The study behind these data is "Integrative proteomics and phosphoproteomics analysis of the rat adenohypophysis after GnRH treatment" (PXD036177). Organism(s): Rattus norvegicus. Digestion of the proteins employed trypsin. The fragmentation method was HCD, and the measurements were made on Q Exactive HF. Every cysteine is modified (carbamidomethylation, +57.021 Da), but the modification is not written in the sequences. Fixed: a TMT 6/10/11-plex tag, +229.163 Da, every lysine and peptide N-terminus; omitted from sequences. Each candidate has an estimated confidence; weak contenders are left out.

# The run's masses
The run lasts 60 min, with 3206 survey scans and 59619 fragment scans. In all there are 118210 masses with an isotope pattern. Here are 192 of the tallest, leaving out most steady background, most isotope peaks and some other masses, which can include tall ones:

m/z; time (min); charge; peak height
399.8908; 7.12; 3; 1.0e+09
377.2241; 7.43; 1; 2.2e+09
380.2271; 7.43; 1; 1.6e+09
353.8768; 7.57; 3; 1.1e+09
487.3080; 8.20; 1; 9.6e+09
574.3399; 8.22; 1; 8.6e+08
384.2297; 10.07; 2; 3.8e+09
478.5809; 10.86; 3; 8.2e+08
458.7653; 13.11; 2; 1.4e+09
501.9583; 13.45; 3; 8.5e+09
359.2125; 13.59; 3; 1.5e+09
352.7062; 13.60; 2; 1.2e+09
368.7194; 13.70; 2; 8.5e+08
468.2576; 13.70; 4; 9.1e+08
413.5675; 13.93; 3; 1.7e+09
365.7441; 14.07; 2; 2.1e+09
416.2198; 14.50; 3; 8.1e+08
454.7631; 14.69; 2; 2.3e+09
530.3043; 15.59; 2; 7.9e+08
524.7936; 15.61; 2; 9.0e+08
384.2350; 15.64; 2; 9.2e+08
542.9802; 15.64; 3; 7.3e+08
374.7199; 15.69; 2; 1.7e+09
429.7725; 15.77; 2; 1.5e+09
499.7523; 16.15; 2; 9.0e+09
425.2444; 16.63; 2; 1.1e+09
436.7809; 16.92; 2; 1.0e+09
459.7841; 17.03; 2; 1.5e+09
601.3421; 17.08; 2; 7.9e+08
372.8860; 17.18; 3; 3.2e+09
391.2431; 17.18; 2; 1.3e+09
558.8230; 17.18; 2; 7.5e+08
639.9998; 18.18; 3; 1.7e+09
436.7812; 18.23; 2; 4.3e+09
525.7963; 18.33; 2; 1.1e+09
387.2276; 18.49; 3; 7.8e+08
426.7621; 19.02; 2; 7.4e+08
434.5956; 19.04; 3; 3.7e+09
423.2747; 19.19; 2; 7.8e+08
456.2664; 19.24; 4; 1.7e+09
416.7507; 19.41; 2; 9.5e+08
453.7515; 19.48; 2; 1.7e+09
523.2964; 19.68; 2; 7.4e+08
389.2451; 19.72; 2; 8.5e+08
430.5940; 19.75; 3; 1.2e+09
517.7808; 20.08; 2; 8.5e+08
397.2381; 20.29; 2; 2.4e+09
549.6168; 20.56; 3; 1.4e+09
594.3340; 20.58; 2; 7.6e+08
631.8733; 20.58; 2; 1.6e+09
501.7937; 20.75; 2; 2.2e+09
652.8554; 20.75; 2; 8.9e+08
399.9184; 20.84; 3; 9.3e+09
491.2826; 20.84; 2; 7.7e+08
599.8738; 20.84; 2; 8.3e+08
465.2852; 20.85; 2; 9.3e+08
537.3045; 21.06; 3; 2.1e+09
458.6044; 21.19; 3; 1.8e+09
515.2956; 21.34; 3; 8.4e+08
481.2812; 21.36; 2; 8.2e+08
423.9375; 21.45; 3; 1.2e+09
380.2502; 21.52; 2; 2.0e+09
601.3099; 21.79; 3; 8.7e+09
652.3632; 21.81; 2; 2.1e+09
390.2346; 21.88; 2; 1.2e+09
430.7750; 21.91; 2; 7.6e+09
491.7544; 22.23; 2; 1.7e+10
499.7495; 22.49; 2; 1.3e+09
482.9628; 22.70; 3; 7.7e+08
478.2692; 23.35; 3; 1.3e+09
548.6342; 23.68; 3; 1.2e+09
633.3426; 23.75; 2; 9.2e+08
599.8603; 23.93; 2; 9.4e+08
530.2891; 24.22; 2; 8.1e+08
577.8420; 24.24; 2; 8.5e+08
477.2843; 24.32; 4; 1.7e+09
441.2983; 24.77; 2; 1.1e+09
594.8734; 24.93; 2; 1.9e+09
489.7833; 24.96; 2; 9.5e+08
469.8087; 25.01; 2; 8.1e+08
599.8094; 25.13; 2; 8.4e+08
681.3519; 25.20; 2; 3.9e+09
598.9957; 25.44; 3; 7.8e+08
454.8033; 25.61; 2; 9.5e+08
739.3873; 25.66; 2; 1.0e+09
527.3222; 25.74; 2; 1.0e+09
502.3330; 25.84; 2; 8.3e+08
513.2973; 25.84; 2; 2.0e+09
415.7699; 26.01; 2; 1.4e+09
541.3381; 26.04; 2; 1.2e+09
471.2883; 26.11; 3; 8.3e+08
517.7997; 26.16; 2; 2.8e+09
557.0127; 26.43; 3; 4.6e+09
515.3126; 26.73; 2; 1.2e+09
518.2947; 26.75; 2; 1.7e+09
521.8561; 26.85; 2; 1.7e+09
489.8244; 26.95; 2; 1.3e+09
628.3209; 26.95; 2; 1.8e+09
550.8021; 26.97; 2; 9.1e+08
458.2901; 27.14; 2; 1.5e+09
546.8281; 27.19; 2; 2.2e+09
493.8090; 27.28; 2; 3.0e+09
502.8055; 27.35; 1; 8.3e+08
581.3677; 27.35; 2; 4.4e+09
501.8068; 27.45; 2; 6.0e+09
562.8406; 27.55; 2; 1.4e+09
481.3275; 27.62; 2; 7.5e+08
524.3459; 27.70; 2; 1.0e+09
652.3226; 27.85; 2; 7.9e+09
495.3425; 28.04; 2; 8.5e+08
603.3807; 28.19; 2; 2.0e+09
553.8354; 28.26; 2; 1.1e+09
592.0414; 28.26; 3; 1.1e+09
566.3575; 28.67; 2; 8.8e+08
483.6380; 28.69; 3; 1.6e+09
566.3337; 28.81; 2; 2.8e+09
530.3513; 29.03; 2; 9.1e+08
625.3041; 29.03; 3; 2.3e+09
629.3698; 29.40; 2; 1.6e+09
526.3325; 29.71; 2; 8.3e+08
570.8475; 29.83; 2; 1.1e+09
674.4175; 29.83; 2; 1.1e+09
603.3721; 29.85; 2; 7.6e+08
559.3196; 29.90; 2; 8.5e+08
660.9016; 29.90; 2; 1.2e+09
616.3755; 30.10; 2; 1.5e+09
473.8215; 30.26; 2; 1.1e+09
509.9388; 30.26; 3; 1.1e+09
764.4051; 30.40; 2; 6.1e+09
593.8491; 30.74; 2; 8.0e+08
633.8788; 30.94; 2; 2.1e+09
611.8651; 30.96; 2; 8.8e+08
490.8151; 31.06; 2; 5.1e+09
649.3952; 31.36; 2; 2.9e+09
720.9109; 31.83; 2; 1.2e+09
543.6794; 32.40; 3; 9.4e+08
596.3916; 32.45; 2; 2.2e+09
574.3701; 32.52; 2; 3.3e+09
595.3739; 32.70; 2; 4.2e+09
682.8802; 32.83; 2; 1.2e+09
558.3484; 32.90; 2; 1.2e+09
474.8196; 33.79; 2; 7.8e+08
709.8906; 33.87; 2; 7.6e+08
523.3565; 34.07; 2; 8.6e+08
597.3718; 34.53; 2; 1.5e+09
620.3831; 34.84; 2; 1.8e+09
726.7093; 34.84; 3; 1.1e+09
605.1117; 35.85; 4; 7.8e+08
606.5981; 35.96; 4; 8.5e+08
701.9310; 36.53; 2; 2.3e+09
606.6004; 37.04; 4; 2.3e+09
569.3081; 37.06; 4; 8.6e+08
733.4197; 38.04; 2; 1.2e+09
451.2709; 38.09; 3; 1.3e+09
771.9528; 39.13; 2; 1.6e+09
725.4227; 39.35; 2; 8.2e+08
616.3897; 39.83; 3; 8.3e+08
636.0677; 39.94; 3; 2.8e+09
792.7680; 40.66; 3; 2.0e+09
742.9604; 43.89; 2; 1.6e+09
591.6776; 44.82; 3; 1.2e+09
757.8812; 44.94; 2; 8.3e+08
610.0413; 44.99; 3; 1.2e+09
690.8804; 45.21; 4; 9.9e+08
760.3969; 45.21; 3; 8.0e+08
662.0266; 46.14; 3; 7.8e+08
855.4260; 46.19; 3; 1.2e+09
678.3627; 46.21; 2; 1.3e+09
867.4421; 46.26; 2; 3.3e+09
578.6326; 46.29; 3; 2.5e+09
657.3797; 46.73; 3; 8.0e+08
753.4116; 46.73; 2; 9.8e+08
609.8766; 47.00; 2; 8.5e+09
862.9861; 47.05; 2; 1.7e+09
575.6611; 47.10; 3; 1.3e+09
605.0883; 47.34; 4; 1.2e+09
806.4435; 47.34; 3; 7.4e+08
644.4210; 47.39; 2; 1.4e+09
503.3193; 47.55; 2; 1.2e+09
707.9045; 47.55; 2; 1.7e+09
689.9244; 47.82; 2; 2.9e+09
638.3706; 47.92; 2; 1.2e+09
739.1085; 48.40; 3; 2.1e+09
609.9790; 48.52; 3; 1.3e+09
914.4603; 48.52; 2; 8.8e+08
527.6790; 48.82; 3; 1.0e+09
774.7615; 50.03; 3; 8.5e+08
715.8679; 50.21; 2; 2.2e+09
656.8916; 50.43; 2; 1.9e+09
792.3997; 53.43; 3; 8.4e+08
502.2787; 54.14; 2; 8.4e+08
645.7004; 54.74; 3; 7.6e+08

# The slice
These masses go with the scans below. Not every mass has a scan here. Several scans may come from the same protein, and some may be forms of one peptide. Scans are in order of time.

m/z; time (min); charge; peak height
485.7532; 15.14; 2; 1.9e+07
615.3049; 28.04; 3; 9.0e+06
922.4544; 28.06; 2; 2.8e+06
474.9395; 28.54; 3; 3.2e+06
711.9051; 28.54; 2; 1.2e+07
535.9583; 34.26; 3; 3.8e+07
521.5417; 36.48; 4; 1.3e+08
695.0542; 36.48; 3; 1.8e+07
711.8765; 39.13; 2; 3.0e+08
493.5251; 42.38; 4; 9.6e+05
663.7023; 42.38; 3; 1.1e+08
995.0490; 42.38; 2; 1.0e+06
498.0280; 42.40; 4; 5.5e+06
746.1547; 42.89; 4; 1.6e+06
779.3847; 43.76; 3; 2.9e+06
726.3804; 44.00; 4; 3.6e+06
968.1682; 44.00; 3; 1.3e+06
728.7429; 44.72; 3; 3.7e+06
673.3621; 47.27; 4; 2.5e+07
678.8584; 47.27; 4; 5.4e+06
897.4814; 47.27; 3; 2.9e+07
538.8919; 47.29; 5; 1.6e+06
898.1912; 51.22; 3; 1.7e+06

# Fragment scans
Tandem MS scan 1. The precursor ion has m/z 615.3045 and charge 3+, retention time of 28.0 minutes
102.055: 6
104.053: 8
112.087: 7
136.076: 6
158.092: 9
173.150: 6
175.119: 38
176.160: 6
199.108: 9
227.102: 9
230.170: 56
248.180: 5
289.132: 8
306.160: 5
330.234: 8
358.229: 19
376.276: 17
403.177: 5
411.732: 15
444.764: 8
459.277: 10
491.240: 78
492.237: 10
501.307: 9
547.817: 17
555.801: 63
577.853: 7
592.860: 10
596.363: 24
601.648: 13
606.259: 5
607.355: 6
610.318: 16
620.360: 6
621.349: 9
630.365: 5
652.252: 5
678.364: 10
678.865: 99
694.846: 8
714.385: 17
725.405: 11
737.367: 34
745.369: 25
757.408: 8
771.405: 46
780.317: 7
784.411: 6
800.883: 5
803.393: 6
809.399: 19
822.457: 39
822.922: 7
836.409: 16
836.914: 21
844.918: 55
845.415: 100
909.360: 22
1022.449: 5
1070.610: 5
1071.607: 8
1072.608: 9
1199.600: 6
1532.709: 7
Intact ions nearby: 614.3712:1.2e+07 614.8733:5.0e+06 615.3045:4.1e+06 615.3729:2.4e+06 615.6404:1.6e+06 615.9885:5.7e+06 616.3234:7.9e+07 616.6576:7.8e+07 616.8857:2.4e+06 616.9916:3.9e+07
Interpretation: M[+15.9949]DCQEIPEGYK, 99%
Peak labels: immonium E (102.06); immonium M (104.05); immonium Y (136.08); tag ion (230.17); y1 (376.28); y5++ (411.73); b2 (492.24); y3 (596.36); y4 (725.41); b4 (780.32); y5 (822.46); b5 (909.36); b6 (1022.45)

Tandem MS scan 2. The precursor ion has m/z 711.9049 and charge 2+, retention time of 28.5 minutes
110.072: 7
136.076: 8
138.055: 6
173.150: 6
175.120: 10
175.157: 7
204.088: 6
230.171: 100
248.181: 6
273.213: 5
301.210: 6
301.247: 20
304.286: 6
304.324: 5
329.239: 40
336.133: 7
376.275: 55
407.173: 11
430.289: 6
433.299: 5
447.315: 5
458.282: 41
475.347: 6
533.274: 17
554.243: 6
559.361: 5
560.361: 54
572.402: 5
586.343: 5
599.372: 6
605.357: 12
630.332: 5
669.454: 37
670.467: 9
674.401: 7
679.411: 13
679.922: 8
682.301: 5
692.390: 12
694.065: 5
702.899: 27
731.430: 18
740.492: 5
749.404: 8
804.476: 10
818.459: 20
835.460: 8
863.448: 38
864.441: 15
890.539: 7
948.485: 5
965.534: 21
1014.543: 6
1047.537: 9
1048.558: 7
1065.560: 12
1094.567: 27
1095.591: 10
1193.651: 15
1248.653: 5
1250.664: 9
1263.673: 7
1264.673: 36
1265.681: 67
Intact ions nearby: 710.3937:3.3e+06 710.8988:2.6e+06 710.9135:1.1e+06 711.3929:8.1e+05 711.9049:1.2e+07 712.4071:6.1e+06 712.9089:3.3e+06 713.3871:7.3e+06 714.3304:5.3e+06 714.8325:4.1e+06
Interpretation: VEFSGNPSK, 99%
Peak labels: tag ion (230.17); a1 (301.25); b1 (329.24); y1 (376.28); a2 (430.29); b2 (458.28); y3 (560.36); b3 (605.36); y4 (674.40); b4 (692.39); precursor-H2O++ (702.90); y5 (731.43); b5 (749.40); y6 (818.46); b6 (863.45); y7-NH3 (948.49); y7 (965.53); b8 (1047.54); y8 (1094.57)

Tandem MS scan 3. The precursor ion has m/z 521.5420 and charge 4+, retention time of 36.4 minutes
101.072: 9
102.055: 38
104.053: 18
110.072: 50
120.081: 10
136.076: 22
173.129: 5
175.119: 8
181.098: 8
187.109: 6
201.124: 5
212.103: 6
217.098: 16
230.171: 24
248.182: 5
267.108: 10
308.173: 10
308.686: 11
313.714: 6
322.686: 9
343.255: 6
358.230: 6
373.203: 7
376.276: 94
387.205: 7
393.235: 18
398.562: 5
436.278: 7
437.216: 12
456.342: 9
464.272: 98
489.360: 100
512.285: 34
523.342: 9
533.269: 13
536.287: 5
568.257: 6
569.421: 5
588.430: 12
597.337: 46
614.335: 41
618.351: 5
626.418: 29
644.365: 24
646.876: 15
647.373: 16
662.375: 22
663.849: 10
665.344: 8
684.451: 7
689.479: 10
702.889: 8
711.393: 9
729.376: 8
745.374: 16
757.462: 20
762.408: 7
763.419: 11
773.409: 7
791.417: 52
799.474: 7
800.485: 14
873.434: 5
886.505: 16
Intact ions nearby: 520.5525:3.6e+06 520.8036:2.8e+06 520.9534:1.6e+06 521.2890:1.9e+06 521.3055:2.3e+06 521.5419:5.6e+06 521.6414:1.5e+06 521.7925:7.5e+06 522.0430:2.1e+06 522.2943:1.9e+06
Interpretation: YAPTEVGLHEMHIK, 99%
Peak labels: immonium E (102.06); immonium M (104.05); immonium H (110.07); immonium Y (136.08); tag ion (230.17); int. HE (267.11); int. GLH (308.17); y3++ (313.71); y1 (376.28); b1 (393.24); y8+++ (398.56); a2 (436.28); int. GLHE (437.22); b2 (464.27); y2 (489.36); y6++ (512.29); y8++ (597.34); y3 (626.42); b4-H2O (644.37); y9++ (646.88); y9++ M+1 (647.37); b4 (662.38); b10++ (663.85); y10++ (711.39); b11++ (729.38); y4 (757.46); a5 (763.42); b5-H2O (773.41); b5 (791.42); y5 (886.51)

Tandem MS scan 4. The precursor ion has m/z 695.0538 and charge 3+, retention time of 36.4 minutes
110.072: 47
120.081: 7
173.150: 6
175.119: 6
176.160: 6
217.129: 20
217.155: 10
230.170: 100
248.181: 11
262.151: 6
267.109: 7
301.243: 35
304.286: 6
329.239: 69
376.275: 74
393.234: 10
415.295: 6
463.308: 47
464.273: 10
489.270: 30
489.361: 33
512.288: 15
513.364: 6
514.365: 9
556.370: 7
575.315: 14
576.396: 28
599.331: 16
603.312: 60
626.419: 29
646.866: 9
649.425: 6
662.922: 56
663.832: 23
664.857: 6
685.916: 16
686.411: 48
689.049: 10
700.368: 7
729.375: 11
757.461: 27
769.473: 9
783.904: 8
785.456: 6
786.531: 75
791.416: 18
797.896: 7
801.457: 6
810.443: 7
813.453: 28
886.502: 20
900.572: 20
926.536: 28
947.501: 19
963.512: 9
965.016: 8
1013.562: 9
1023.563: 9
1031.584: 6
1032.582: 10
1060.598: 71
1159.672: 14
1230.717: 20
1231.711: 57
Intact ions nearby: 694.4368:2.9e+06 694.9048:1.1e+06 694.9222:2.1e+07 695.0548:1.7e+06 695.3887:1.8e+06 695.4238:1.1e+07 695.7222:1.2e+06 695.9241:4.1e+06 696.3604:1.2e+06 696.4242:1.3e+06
Same neutral mass as scan 3, in a different charge state and at about the same time. Recurring here: scan 3's b11++, y1, y2, y3, y4, y5, y6++ and y9++.
Interpretation: YAPTEVGLHEMHIK, 99%
Peak labels: immonium H (110.07); tag ion (230.17); y1 (376.28); b1 (393.23); b2 (464.27); y2 (489.36); y6++ (512.29); b9++ (599.33); y3 (626.42); y9++ (646.87); precursor-H2O+++ (689.05); b11++ (729.38); y4 (757.46); b5 (791.42); b12++ (797.90); y12++ (810.44); y5 (886.50); b7 (947.50); y6 (1023.56); b8 (1060.60)

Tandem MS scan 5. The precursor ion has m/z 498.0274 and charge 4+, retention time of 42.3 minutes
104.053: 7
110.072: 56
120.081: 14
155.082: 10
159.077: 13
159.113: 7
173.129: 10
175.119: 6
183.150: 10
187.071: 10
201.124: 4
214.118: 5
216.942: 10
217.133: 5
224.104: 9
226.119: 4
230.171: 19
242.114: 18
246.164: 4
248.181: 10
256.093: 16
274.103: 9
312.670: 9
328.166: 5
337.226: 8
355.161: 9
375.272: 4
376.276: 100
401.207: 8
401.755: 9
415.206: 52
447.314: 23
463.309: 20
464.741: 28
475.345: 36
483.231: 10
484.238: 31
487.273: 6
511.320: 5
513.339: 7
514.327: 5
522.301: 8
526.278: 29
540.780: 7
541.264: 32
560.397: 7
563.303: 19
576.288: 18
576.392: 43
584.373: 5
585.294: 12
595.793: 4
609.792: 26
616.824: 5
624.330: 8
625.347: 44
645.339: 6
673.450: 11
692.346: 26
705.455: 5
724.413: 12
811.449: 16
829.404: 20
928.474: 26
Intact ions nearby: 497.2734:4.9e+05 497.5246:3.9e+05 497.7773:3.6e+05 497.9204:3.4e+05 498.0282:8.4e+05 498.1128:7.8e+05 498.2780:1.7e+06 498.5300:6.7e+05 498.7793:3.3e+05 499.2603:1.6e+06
Interpretation: FADEHVPGSPFTVK, 99%
Peak labels: immonium H (110.07); immonium F (120.08); int. PG (155.08); int. AD-CO (159.08); int. TV-CO (173.13); int. AD (187.07); int. TV (201.12); int. PGS-H2O (224.10); tag ion (230.17); int. PGS (242.11); y1 (376.28); y5-H2O++ (401.76); b5++ (415.21); b6++ (464.74); y2 (475.35); b3 (563.30); b9-H2O++ (576.29); y3 (576.39); b9++ (585.29); b4 (692.35); y4-H2O (705.46); b5 (829.40); b6 (928.47)

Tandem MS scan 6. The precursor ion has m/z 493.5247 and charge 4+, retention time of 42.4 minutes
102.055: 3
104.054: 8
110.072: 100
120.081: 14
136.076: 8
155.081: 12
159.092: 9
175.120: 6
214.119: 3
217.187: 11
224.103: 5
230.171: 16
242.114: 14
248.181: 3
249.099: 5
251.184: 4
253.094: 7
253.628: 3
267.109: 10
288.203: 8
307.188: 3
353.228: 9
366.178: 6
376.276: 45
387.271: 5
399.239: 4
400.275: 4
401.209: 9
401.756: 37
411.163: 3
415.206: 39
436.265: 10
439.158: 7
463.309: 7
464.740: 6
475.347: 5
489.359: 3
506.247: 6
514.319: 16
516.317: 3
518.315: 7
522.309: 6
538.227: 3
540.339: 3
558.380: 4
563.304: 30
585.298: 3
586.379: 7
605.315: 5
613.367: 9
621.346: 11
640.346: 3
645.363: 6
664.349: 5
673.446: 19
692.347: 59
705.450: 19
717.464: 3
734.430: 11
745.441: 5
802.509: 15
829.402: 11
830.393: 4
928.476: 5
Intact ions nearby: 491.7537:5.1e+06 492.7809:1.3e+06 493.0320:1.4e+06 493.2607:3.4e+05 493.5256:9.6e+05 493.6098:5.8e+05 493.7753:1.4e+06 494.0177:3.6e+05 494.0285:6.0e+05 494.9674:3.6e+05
Relative to scan 5, the neutral mass is about 18.01 Da lighter. Recurring here: scan 5's b4, b5, b5++, b6, b6++, b9++, y1 and y2. Shifted by that mass: scan 5's y3 to 558.38.
Interpretation: FADEHVPGSPFT[-18.0106]VK, 90%
Peak labels: immonium E (102.06); immonium H (110.07); immonium F (120.08); int. PG (155.08); int. PGS-H2O (224.10); tag ion (230.17); int. PGS (242.11); int. EH-H2O (249.10); int. EH (267.11); y4++ (353.23); int. EHV (366.18); y1 (376.28); y5++ (401.76); b5++ (415.21); y6-H2O++ (436.27); b6++ (464.74); y2 (475.35); y8++ (522.31); y3 (558.38); b3 (563.30); b9++ (585.30); a4 (664.35); b4 (692.35); y4 (705.45); y5 (802.51); b5 (829.40); b6 (928.48)

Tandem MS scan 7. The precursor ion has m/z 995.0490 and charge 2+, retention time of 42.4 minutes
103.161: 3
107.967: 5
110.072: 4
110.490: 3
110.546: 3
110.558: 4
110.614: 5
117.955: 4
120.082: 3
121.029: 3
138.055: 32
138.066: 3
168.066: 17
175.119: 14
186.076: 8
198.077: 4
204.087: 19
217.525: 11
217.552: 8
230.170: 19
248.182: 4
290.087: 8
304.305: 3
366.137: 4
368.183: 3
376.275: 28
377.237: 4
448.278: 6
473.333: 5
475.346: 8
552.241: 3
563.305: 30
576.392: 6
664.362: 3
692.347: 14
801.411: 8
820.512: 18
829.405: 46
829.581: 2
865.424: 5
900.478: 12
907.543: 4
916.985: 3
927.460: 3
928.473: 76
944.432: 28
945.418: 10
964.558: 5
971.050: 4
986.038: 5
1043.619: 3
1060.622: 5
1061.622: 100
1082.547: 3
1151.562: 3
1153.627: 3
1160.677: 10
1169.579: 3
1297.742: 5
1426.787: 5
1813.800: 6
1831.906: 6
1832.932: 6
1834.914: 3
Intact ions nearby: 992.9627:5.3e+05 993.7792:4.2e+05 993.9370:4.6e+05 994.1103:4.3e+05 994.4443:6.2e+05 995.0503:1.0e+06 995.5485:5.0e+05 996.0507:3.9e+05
Same neutral mass as scan 5, at another charge and at about the same time. Shared peaks include scan 5's b3, b4, b5, b6, y1, y2 and y3.
Interpretation: FADEHVPGSPFTVK, 99%
Peak labels: immonium H (110.07); immonium F (120.08); tag ion (230.17); y1 (376.28); b1 (377.24); b2 (448.28); y2 (475.35); b3 (563.31); y3 (576.39); b4 (692.35); a5 (801.41); y5 (820.51); b5 (829.41); a6 (900.48); y6 (907.54); b6 (928.47); y7 (964.56); precursor-H2O++ (986.04); y8-H2O (1043.62); y8 (1061.62); b8 (1082.55); b9-H2O (1151.56); y9 (1160.68); b9 (1169.58); y10 (1297.74); y11 (1426.79)

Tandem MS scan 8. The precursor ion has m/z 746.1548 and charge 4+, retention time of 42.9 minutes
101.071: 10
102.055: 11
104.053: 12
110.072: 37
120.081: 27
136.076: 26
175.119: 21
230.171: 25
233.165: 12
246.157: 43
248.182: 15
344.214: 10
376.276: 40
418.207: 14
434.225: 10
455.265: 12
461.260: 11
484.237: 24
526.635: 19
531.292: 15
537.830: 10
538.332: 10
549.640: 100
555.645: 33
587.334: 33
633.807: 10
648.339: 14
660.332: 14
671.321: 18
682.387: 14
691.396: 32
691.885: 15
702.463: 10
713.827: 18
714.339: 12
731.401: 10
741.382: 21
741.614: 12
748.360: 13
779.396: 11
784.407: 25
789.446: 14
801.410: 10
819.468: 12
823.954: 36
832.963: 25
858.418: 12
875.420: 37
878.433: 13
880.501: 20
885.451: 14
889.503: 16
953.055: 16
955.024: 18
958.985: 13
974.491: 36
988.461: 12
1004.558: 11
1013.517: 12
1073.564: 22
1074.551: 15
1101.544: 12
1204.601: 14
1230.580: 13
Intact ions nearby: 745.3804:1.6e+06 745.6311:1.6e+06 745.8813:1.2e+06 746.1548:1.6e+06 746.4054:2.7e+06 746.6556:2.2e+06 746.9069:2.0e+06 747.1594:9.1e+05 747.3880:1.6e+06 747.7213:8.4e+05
Interpretation: KN[+0.9840]GNHVANSPVSIMVVQSEIGDAR, 85%
Peak labels: immonium Q (101.07); immonium E (102.06); immonium M (104.05); immonium H (110.07); y1 (175.12); tag ion (230.17); y2 (246.16); y4 (418.21); b9+++ (461.26); b11+++ (526.64); y5 (531.29); b12+++ (555.65); y6 (660.33); b9-H2O++ (682.39); b2 (702.46); b10-NH3++ (731.40); b11++ (789.45); b12-H2O++ (823.95); b12++ (832.96); y8 (875.42); b13-H2O++ (880.50); b13++ (889.50); b14++ (955.02); y9 (974.49); b15++ (1004.56); y10 (1073.56); y11 (1204.60)

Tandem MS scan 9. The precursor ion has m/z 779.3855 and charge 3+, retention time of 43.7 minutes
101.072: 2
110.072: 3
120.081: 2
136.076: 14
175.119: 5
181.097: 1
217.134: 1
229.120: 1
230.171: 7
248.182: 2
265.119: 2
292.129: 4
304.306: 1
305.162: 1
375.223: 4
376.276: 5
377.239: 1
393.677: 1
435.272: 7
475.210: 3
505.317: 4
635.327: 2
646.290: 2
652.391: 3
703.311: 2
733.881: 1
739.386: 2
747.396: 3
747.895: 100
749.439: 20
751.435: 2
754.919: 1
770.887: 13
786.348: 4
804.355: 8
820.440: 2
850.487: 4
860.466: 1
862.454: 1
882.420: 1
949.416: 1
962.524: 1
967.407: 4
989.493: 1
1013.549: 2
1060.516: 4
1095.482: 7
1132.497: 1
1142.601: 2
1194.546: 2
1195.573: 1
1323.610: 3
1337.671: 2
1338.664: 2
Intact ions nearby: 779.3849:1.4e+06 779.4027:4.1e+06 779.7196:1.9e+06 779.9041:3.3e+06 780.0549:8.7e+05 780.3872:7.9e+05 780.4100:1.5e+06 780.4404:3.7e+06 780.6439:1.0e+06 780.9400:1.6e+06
Interpretation: DN[+0.9840]ADGTYQVEYTPFEK, 90%
Peak labels: immonium Q (101.07); immonium F (120.08); immonium Y (136.08); tag ion (230.17); y4++ (375.22); y1 (376.28); y2 (505.32); b4 (646.29); y3 (652.39); b5 (703.31); y4 (749.44); b6-H2O (786.35); b6 (804.36); y5 (850.49); b7-H2O (949.42); y6 (1013.55); b8 (1095.48); y7 (1142.60); b9 (1194.55)

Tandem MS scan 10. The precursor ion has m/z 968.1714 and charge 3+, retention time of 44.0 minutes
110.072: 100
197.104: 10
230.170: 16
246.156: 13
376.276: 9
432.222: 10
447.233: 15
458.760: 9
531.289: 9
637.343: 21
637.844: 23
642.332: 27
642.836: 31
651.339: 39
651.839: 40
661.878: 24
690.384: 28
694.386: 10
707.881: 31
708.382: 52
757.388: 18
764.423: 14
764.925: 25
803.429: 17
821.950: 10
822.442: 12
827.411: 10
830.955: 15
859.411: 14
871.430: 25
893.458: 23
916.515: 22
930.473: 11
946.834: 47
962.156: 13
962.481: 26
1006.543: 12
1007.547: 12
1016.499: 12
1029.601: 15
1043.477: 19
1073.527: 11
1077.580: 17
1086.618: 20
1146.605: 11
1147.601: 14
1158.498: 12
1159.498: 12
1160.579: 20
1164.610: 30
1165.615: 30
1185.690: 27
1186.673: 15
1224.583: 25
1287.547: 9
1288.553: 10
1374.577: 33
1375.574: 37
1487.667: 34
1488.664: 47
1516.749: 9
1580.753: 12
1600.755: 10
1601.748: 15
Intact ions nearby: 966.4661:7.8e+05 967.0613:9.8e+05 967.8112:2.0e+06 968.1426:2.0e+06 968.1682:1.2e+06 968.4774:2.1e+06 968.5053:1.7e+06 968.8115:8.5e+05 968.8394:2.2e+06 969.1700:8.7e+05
Interpretation: AGSNMLLIGVHGPTTPCEEVSM[+15.9949]K, 90%
Peak labels: immonium H (110.07); tag ion (230.17); y1 (376.28); b11++ (661.88); b12++ (690.38); b6 (803.43); y13-CH4SO++ (827.41); b15-H2O++ (830.96); y13++ (859.41); b7 (916.52); precursor-CH4SO+++ (946.83); b8 (1029.60); b9 (1086.62); y8-CH4SO (1160.58); b10 (1185.69); y8 (1224.58); y12-CH4SO (1516.75); y12 (1580.75)
Probable second peptide in the scan: EVSYNALASHIISEDGDNPEVGEAR, 3+, precursor 967.81. Ions: y2 (246.16); y4 (432.22); y5 (531.29); b4 (708.38); y7 (757.39); y8 (871.43); b6 (893.46); b7 (1006.54); y10 (1043.48); b8 (1077.58); y11 (1158.50); b9 (1164.61); y12 (1287.55); y13 (1374.58); y14 (1487.67); y15 (1600.76)

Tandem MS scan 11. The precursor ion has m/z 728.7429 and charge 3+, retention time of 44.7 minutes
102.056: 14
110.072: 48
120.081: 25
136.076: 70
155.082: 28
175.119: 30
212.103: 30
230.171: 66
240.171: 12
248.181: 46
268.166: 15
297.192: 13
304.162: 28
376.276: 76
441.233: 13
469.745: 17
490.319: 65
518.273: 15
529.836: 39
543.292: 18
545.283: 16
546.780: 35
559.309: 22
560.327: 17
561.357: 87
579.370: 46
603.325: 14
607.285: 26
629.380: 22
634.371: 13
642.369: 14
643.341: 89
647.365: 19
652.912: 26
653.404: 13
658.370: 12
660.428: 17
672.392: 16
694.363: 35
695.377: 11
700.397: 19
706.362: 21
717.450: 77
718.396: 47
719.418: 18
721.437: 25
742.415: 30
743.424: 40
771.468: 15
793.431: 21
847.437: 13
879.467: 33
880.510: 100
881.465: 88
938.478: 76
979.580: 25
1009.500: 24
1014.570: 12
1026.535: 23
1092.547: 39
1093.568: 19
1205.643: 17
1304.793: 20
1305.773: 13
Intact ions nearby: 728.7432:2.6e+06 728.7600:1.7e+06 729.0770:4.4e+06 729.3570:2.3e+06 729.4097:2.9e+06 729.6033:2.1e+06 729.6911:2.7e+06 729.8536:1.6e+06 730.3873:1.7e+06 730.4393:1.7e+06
Interpretation: SGSVSAYGPGLVYGVANK, 99%
Peak labels: immonium Y (136.08); int. GP (155.08); int. GPG (212.10); tag ion (230.17); int. PGL (268.17); y1 (376.28); y2 (490.32); b4 (560.33); y3 (561.36); b5 (647.37); y4 (660.43); y5 (717.45); b6 (718.40); y6 (880.51); b7 (881.47); b8 (938.48); y7 (979.58); b10 (1092.55); b11 (1205.64)

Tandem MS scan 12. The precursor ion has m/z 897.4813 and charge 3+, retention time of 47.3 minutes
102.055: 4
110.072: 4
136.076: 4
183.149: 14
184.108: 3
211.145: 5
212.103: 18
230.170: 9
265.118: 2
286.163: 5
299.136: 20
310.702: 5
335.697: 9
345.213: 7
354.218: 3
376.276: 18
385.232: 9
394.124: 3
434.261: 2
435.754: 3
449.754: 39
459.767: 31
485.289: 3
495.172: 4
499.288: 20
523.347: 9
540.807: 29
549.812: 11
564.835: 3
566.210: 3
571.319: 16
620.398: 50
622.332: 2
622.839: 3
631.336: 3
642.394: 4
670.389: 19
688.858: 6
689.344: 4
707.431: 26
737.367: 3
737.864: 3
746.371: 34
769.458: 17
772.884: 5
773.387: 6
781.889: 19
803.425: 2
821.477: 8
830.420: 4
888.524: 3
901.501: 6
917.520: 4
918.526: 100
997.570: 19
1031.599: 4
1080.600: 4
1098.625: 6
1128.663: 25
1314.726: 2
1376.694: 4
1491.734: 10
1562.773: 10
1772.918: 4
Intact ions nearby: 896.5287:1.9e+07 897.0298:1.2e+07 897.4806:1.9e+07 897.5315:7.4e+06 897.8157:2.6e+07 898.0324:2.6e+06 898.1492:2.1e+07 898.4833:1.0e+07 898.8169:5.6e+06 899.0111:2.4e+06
Interpretation: GFHVVEVTYDDAPIPNSPFK, 99%
Peak labels: immonium E (102.06); immonium H (110.07); immonium Y (136.08); int. PI-CO (183.15); int. PN-CO (184.11); int. PI (211.15); int. PN (212.10); tag ion (230.17); int. TY (265.12); b3++ (286.16); int. PNS (299.14); y3++ (310.70); b4++ (335.70); y4-H2O++ (345.21); y4++ (354.22); y1 (376.28); b5++ (385.23); int. YDD (394.12); b2 (434.26); b6++ (449.75); y6++ (459.77); int. TYDD (495.17); b7++ (499.29); y2 (523.35); b8-H2O++ (540.81); b8++ (549.81); y8++ (564.84); b3 (571.32); y3 (620.40); b9-H2O++ (622.33); b9-H2O++ M+1 (622.84); a4 (642.39); b4 (670.39); b10++ (688.86); y4 (707.43); b11-H2O++ (737.37); b11-H2O++ M+1 (737.86); b11++ (746.37); b5 (769.46); b12-H2O++ (772.88); b12-H2O++ M+1 (773.39); b12++ (781.89); y5 (821.48); b13++ (830.42); y6-NH3 (901.50); y6 (918.53); b7 (997.57); b8-H2O (1080.60); b8 (1098.63); y8 (1128.66); y10 (1314.73); b10 (1376.69); b11 (1491.73); b12 (1562.77); b14 (1772.92)

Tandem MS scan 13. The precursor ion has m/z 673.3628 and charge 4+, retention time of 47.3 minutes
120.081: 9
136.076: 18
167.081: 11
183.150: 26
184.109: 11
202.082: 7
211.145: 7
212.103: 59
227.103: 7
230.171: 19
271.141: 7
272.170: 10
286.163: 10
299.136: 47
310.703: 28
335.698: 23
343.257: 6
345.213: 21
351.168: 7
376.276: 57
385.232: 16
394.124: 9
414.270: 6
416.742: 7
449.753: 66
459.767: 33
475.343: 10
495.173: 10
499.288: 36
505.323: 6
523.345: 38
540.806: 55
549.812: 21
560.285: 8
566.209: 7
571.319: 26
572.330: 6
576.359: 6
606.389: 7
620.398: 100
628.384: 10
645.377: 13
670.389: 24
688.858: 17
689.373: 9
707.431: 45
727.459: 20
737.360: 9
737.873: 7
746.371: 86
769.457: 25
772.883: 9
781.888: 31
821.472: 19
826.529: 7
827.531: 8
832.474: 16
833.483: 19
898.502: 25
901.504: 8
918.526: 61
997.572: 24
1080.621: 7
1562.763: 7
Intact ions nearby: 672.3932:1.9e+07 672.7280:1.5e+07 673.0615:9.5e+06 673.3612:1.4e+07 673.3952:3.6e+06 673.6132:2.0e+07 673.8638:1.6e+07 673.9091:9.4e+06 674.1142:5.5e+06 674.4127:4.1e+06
Same neutral mass as scan 12, in a different charge state and at about the same time. The peaks in common include scan 12's y1, y2, y3, y3++, y4, y5, y6 and y6++.
Interpretation: GFHVVEVTYDDAPIPNSPFK, 99%
Peak labels: immonium F (120.08); immonium Y (136.08); int. PI-CO (183.15); int. PN-CO (184.11); int. NS (202.08); int. PI (211.15); int. PN (212.10); tag ion (230.17); b3++ (286.16); int. PNS (299.14); y3++ (310.70); b4++ (335.70); y4-H2O++ (345.21); y1 (376.28); b5++ (385.23); int. YDD (394.12); b6++ (449.75); y6++ (459.77); int. TYDD (495.17); b7++ (499.29); y2 (523.35); b8-H2O++ (540.81); b8++ (549.81); b3 (571.32); y3 (620.40); b4 (670.39); b10++ (688.86); y4 (707.43); b11-H2O++ (737.36); b11++ (746.37); b5 (769.46); b12-H2O++ (772.88); b12++ (781.89); y5 (821.47); b6 (898.50); y6-NH3 (901.50); y6 (918.53); b7 (997.57); b12 (1562.76)
Probable second peptide in the scan: GDILVVATGQPEMVK, 3+, precursor 672.39. Ions: y2 (475.34); y3 (606.39); b4 (628.38); b5 (727.46); b6 (826.53)

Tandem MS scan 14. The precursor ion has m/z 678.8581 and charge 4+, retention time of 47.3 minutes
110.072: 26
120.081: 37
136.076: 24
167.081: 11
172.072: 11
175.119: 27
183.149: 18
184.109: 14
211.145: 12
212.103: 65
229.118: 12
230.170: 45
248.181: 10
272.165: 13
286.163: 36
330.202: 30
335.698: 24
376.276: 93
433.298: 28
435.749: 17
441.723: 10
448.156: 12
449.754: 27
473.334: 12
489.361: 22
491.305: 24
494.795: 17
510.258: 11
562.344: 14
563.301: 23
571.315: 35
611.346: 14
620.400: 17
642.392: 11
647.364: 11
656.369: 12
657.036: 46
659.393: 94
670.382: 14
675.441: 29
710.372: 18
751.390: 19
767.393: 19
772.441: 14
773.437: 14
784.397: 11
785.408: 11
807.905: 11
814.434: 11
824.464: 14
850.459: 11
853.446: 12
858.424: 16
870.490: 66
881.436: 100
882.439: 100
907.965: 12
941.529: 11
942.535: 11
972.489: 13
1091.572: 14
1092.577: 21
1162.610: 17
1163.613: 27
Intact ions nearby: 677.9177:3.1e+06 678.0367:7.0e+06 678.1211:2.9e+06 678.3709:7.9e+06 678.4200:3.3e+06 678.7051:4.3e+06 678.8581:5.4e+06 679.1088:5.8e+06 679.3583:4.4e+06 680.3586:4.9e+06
Interpretation: GFHVVEVTYDDAPIPNSPFK plus a sodium ion in place of a proton (+21.982 Da), site not determined, 40%
Peak labels: immonium H (110.07); immonium F (120.08); immonium Y (136.08); tag ion (230.17); b3++ (286.16); b4++ (335.70); y1 (376.28); b6++ (449.75); b3 (571.32); y3 (620.40); a4 (642.39); b4 (670.38); y12++ (807.91); y13++ (858.42); y14++ (907.97); y15++ (972.49)

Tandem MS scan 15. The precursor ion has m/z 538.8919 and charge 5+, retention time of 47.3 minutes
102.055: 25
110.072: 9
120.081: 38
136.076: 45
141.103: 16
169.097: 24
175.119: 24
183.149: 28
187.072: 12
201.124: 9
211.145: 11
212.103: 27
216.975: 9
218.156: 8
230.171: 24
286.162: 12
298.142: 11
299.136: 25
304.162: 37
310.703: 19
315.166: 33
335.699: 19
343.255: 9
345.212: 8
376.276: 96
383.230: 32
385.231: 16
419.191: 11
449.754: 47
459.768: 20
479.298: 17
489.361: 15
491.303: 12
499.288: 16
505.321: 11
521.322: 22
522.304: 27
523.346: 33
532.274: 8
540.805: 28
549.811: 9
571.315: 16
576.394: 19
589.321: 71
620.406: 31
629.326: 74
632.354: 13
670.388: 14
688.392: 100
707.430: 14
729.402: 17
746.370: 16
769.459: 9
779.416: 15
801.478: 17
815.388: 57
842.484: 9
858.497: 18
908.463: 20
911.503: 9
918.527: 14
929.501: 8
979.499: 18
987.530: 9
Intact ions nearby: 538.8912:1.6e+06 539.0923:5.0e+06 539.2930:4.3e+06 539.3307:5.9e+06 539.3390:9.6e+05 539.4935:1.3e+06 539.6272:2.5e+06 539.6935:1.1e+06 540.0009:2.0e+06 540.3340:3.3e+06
The same neutral mass as scan 13, in a different charge state and at about the same time. Shared peaks include scan 13's b11++, y1, y2, y3, y3++, y4, y6 and y6++.
Interpretation: GFHVVEVTYDDAPIPNSPFK, 99%
Peak labels: immonium E (102.06); immonium H (110.07); immonium F (120.08); immonium Y (136.08); tag ion (230.17); b3++ (286.16); int. PNS (299.14); y3++ (310.70); b4++ (335.70); y4-H2O++ (345.21); y1 (376.28); b5++ (385.23); b6++ (449.75); y6++ (459.77); b7++ (499.29); y2 (523.35); b8-H2O++ (540.81); b8++ (549.81); b3 (571.32); y3 (620.41); b4 (670.39); y4 (707.43); b11++ (746.37); b5 (769.46); y6 (918.53)

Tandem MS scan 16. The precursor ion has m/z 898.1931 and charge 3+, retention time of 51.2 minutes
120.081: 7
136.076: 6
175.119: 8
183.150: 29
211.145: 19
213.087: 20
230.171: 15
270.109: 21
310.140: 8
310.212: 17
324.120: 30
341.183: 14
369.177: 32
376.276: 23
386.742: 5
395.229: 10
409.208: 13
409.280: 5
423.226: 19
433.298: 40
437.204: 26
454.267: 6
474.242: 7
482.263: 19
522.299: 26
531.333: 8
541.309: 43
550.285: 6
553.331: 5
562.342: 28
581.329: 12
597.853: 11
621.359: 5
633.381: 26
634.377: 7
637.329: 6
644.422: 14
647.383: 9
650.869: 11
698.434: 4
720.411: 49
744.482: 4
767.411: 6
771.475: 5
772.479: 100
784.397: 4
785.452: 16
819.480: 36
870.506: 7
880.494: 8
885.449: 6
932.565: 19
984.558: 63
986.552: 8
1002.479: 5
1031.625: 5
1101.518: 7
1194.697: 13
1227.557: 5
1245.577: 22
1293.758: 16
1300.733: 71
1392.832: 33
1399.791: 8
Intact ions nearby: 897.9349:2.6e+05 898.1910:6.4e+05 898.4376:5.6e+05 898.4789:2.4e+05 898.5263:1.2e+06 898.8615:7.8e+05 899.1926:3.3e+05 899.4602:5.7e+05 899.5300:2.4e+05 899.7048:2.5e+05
Interpretation: SLTLQPDPIVVPGDVIVSAEGK, 99%
Peak labels: int. PI-CO (183.15); int. PI (211.15); int. PD (213.09); tag ion (230.17); int. PGD (270.11); int. PDP (310.14); int. PIV (310.21); int. VPGD (369.18); y1 (376.28); int. PIVV (409.28); int. PDPI (423.23); y2 (433.30); int. PGDVI (482.26); b3 (531.33); y3 (562.34); int. PGDVIV (581.33); int. PDPIVV (621.36); y4 (633.38); b4 (644.42); y11++ (650.87); y5 (720.41); a5 (744.48); b5 (772.48); y6 (819.48); y7 (932.57); b7 (984.56); y8 (1031.63); b9 (1194.70); b10 (1293.76); y11 (1300.73); b11 (1392.83); y12 (1399.79)

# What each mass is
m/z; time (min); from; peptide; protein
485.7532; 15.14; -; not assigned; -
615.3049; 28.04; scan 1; M[+15.9949]DCQEIPEGYK; Flnb
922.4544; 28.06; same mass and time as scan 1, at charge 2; M[+15.9949]DCQEIPEGYK; Flnb
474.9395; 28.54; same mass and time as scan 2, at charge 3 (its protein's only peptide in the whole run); VEFSGNPSK; Scn2b (rests on one peptide)
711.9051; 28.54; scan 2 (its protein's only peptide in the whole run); VEFSGNPSK; Scn2b (rests on one peptide)
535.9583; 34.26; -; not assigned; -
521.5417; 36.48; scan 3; YAPTEVGLHEMHIK; Flnb
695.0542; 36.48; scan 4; YAPTEVGLHEMHIK; Flnb
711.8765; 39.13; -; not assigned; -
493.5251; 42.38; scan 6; FADEHVPGSPFT[-18.0106]VK; Flnb
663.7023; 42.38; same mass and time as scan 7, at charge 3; FADEHVPGSPFTVK; Flnb
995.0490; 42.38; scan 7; FADEHVPGSPFTVK; Flnb
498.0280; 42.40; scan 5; FADEHVPGSPFTVK; Flnb
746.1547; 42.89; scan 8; KN[+0.9840]GNHVANSPVSIMVVQSEIGDAR; Flnb
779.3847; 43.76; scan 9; DN[+0.9840]ADGTYQVEYTPFEK; Flnb
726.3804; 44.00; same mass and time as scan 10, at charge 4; AGSNMLLIGVHGPTTPCEEVSM[+15.9949]K; Flnb
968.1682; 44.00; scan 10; AGSNMLLIGVHGPTTPCEEVSM[+15.9949]K; Flnb
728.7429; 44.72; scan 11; SGSVSAYGPGLVYGVANK; Flnb
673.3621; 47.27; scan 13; GFHVVEVTYDDAPIPNSPFK; Flnb
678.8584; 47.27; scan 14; GFHVVEVTYDDAPIPNSPFK with a sodium ion in place of a proton (+21.982 Da) (unlocalised) (only a guess); Flnb, if the peptide is right
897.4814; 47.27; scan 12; GFHVVEVTYDDAPIPNSPFK; Flnb
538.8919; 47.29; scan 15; GFHVVEVTYDDAPIPNSPFK; Flnb
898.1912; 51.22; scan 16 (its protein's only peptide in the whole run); SLTLQPDPIVVPGDVIVSAEGK; Gm2a (rests on one peptide)

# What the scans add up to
- Scans 1, 3, 4, 5, 6, 7, 8, 9, 10, 11, 12, 13 and 15: 8 peptides of Filamin B (Flnb, A0A0G2JXT8). These scans cover residues 1284-1319, 1788-1801, 1821-1838, 1980-2003, 2075-2088, 2429-2439 and 2540-2562 of its 2602 residues. Scan 14 may belong here too.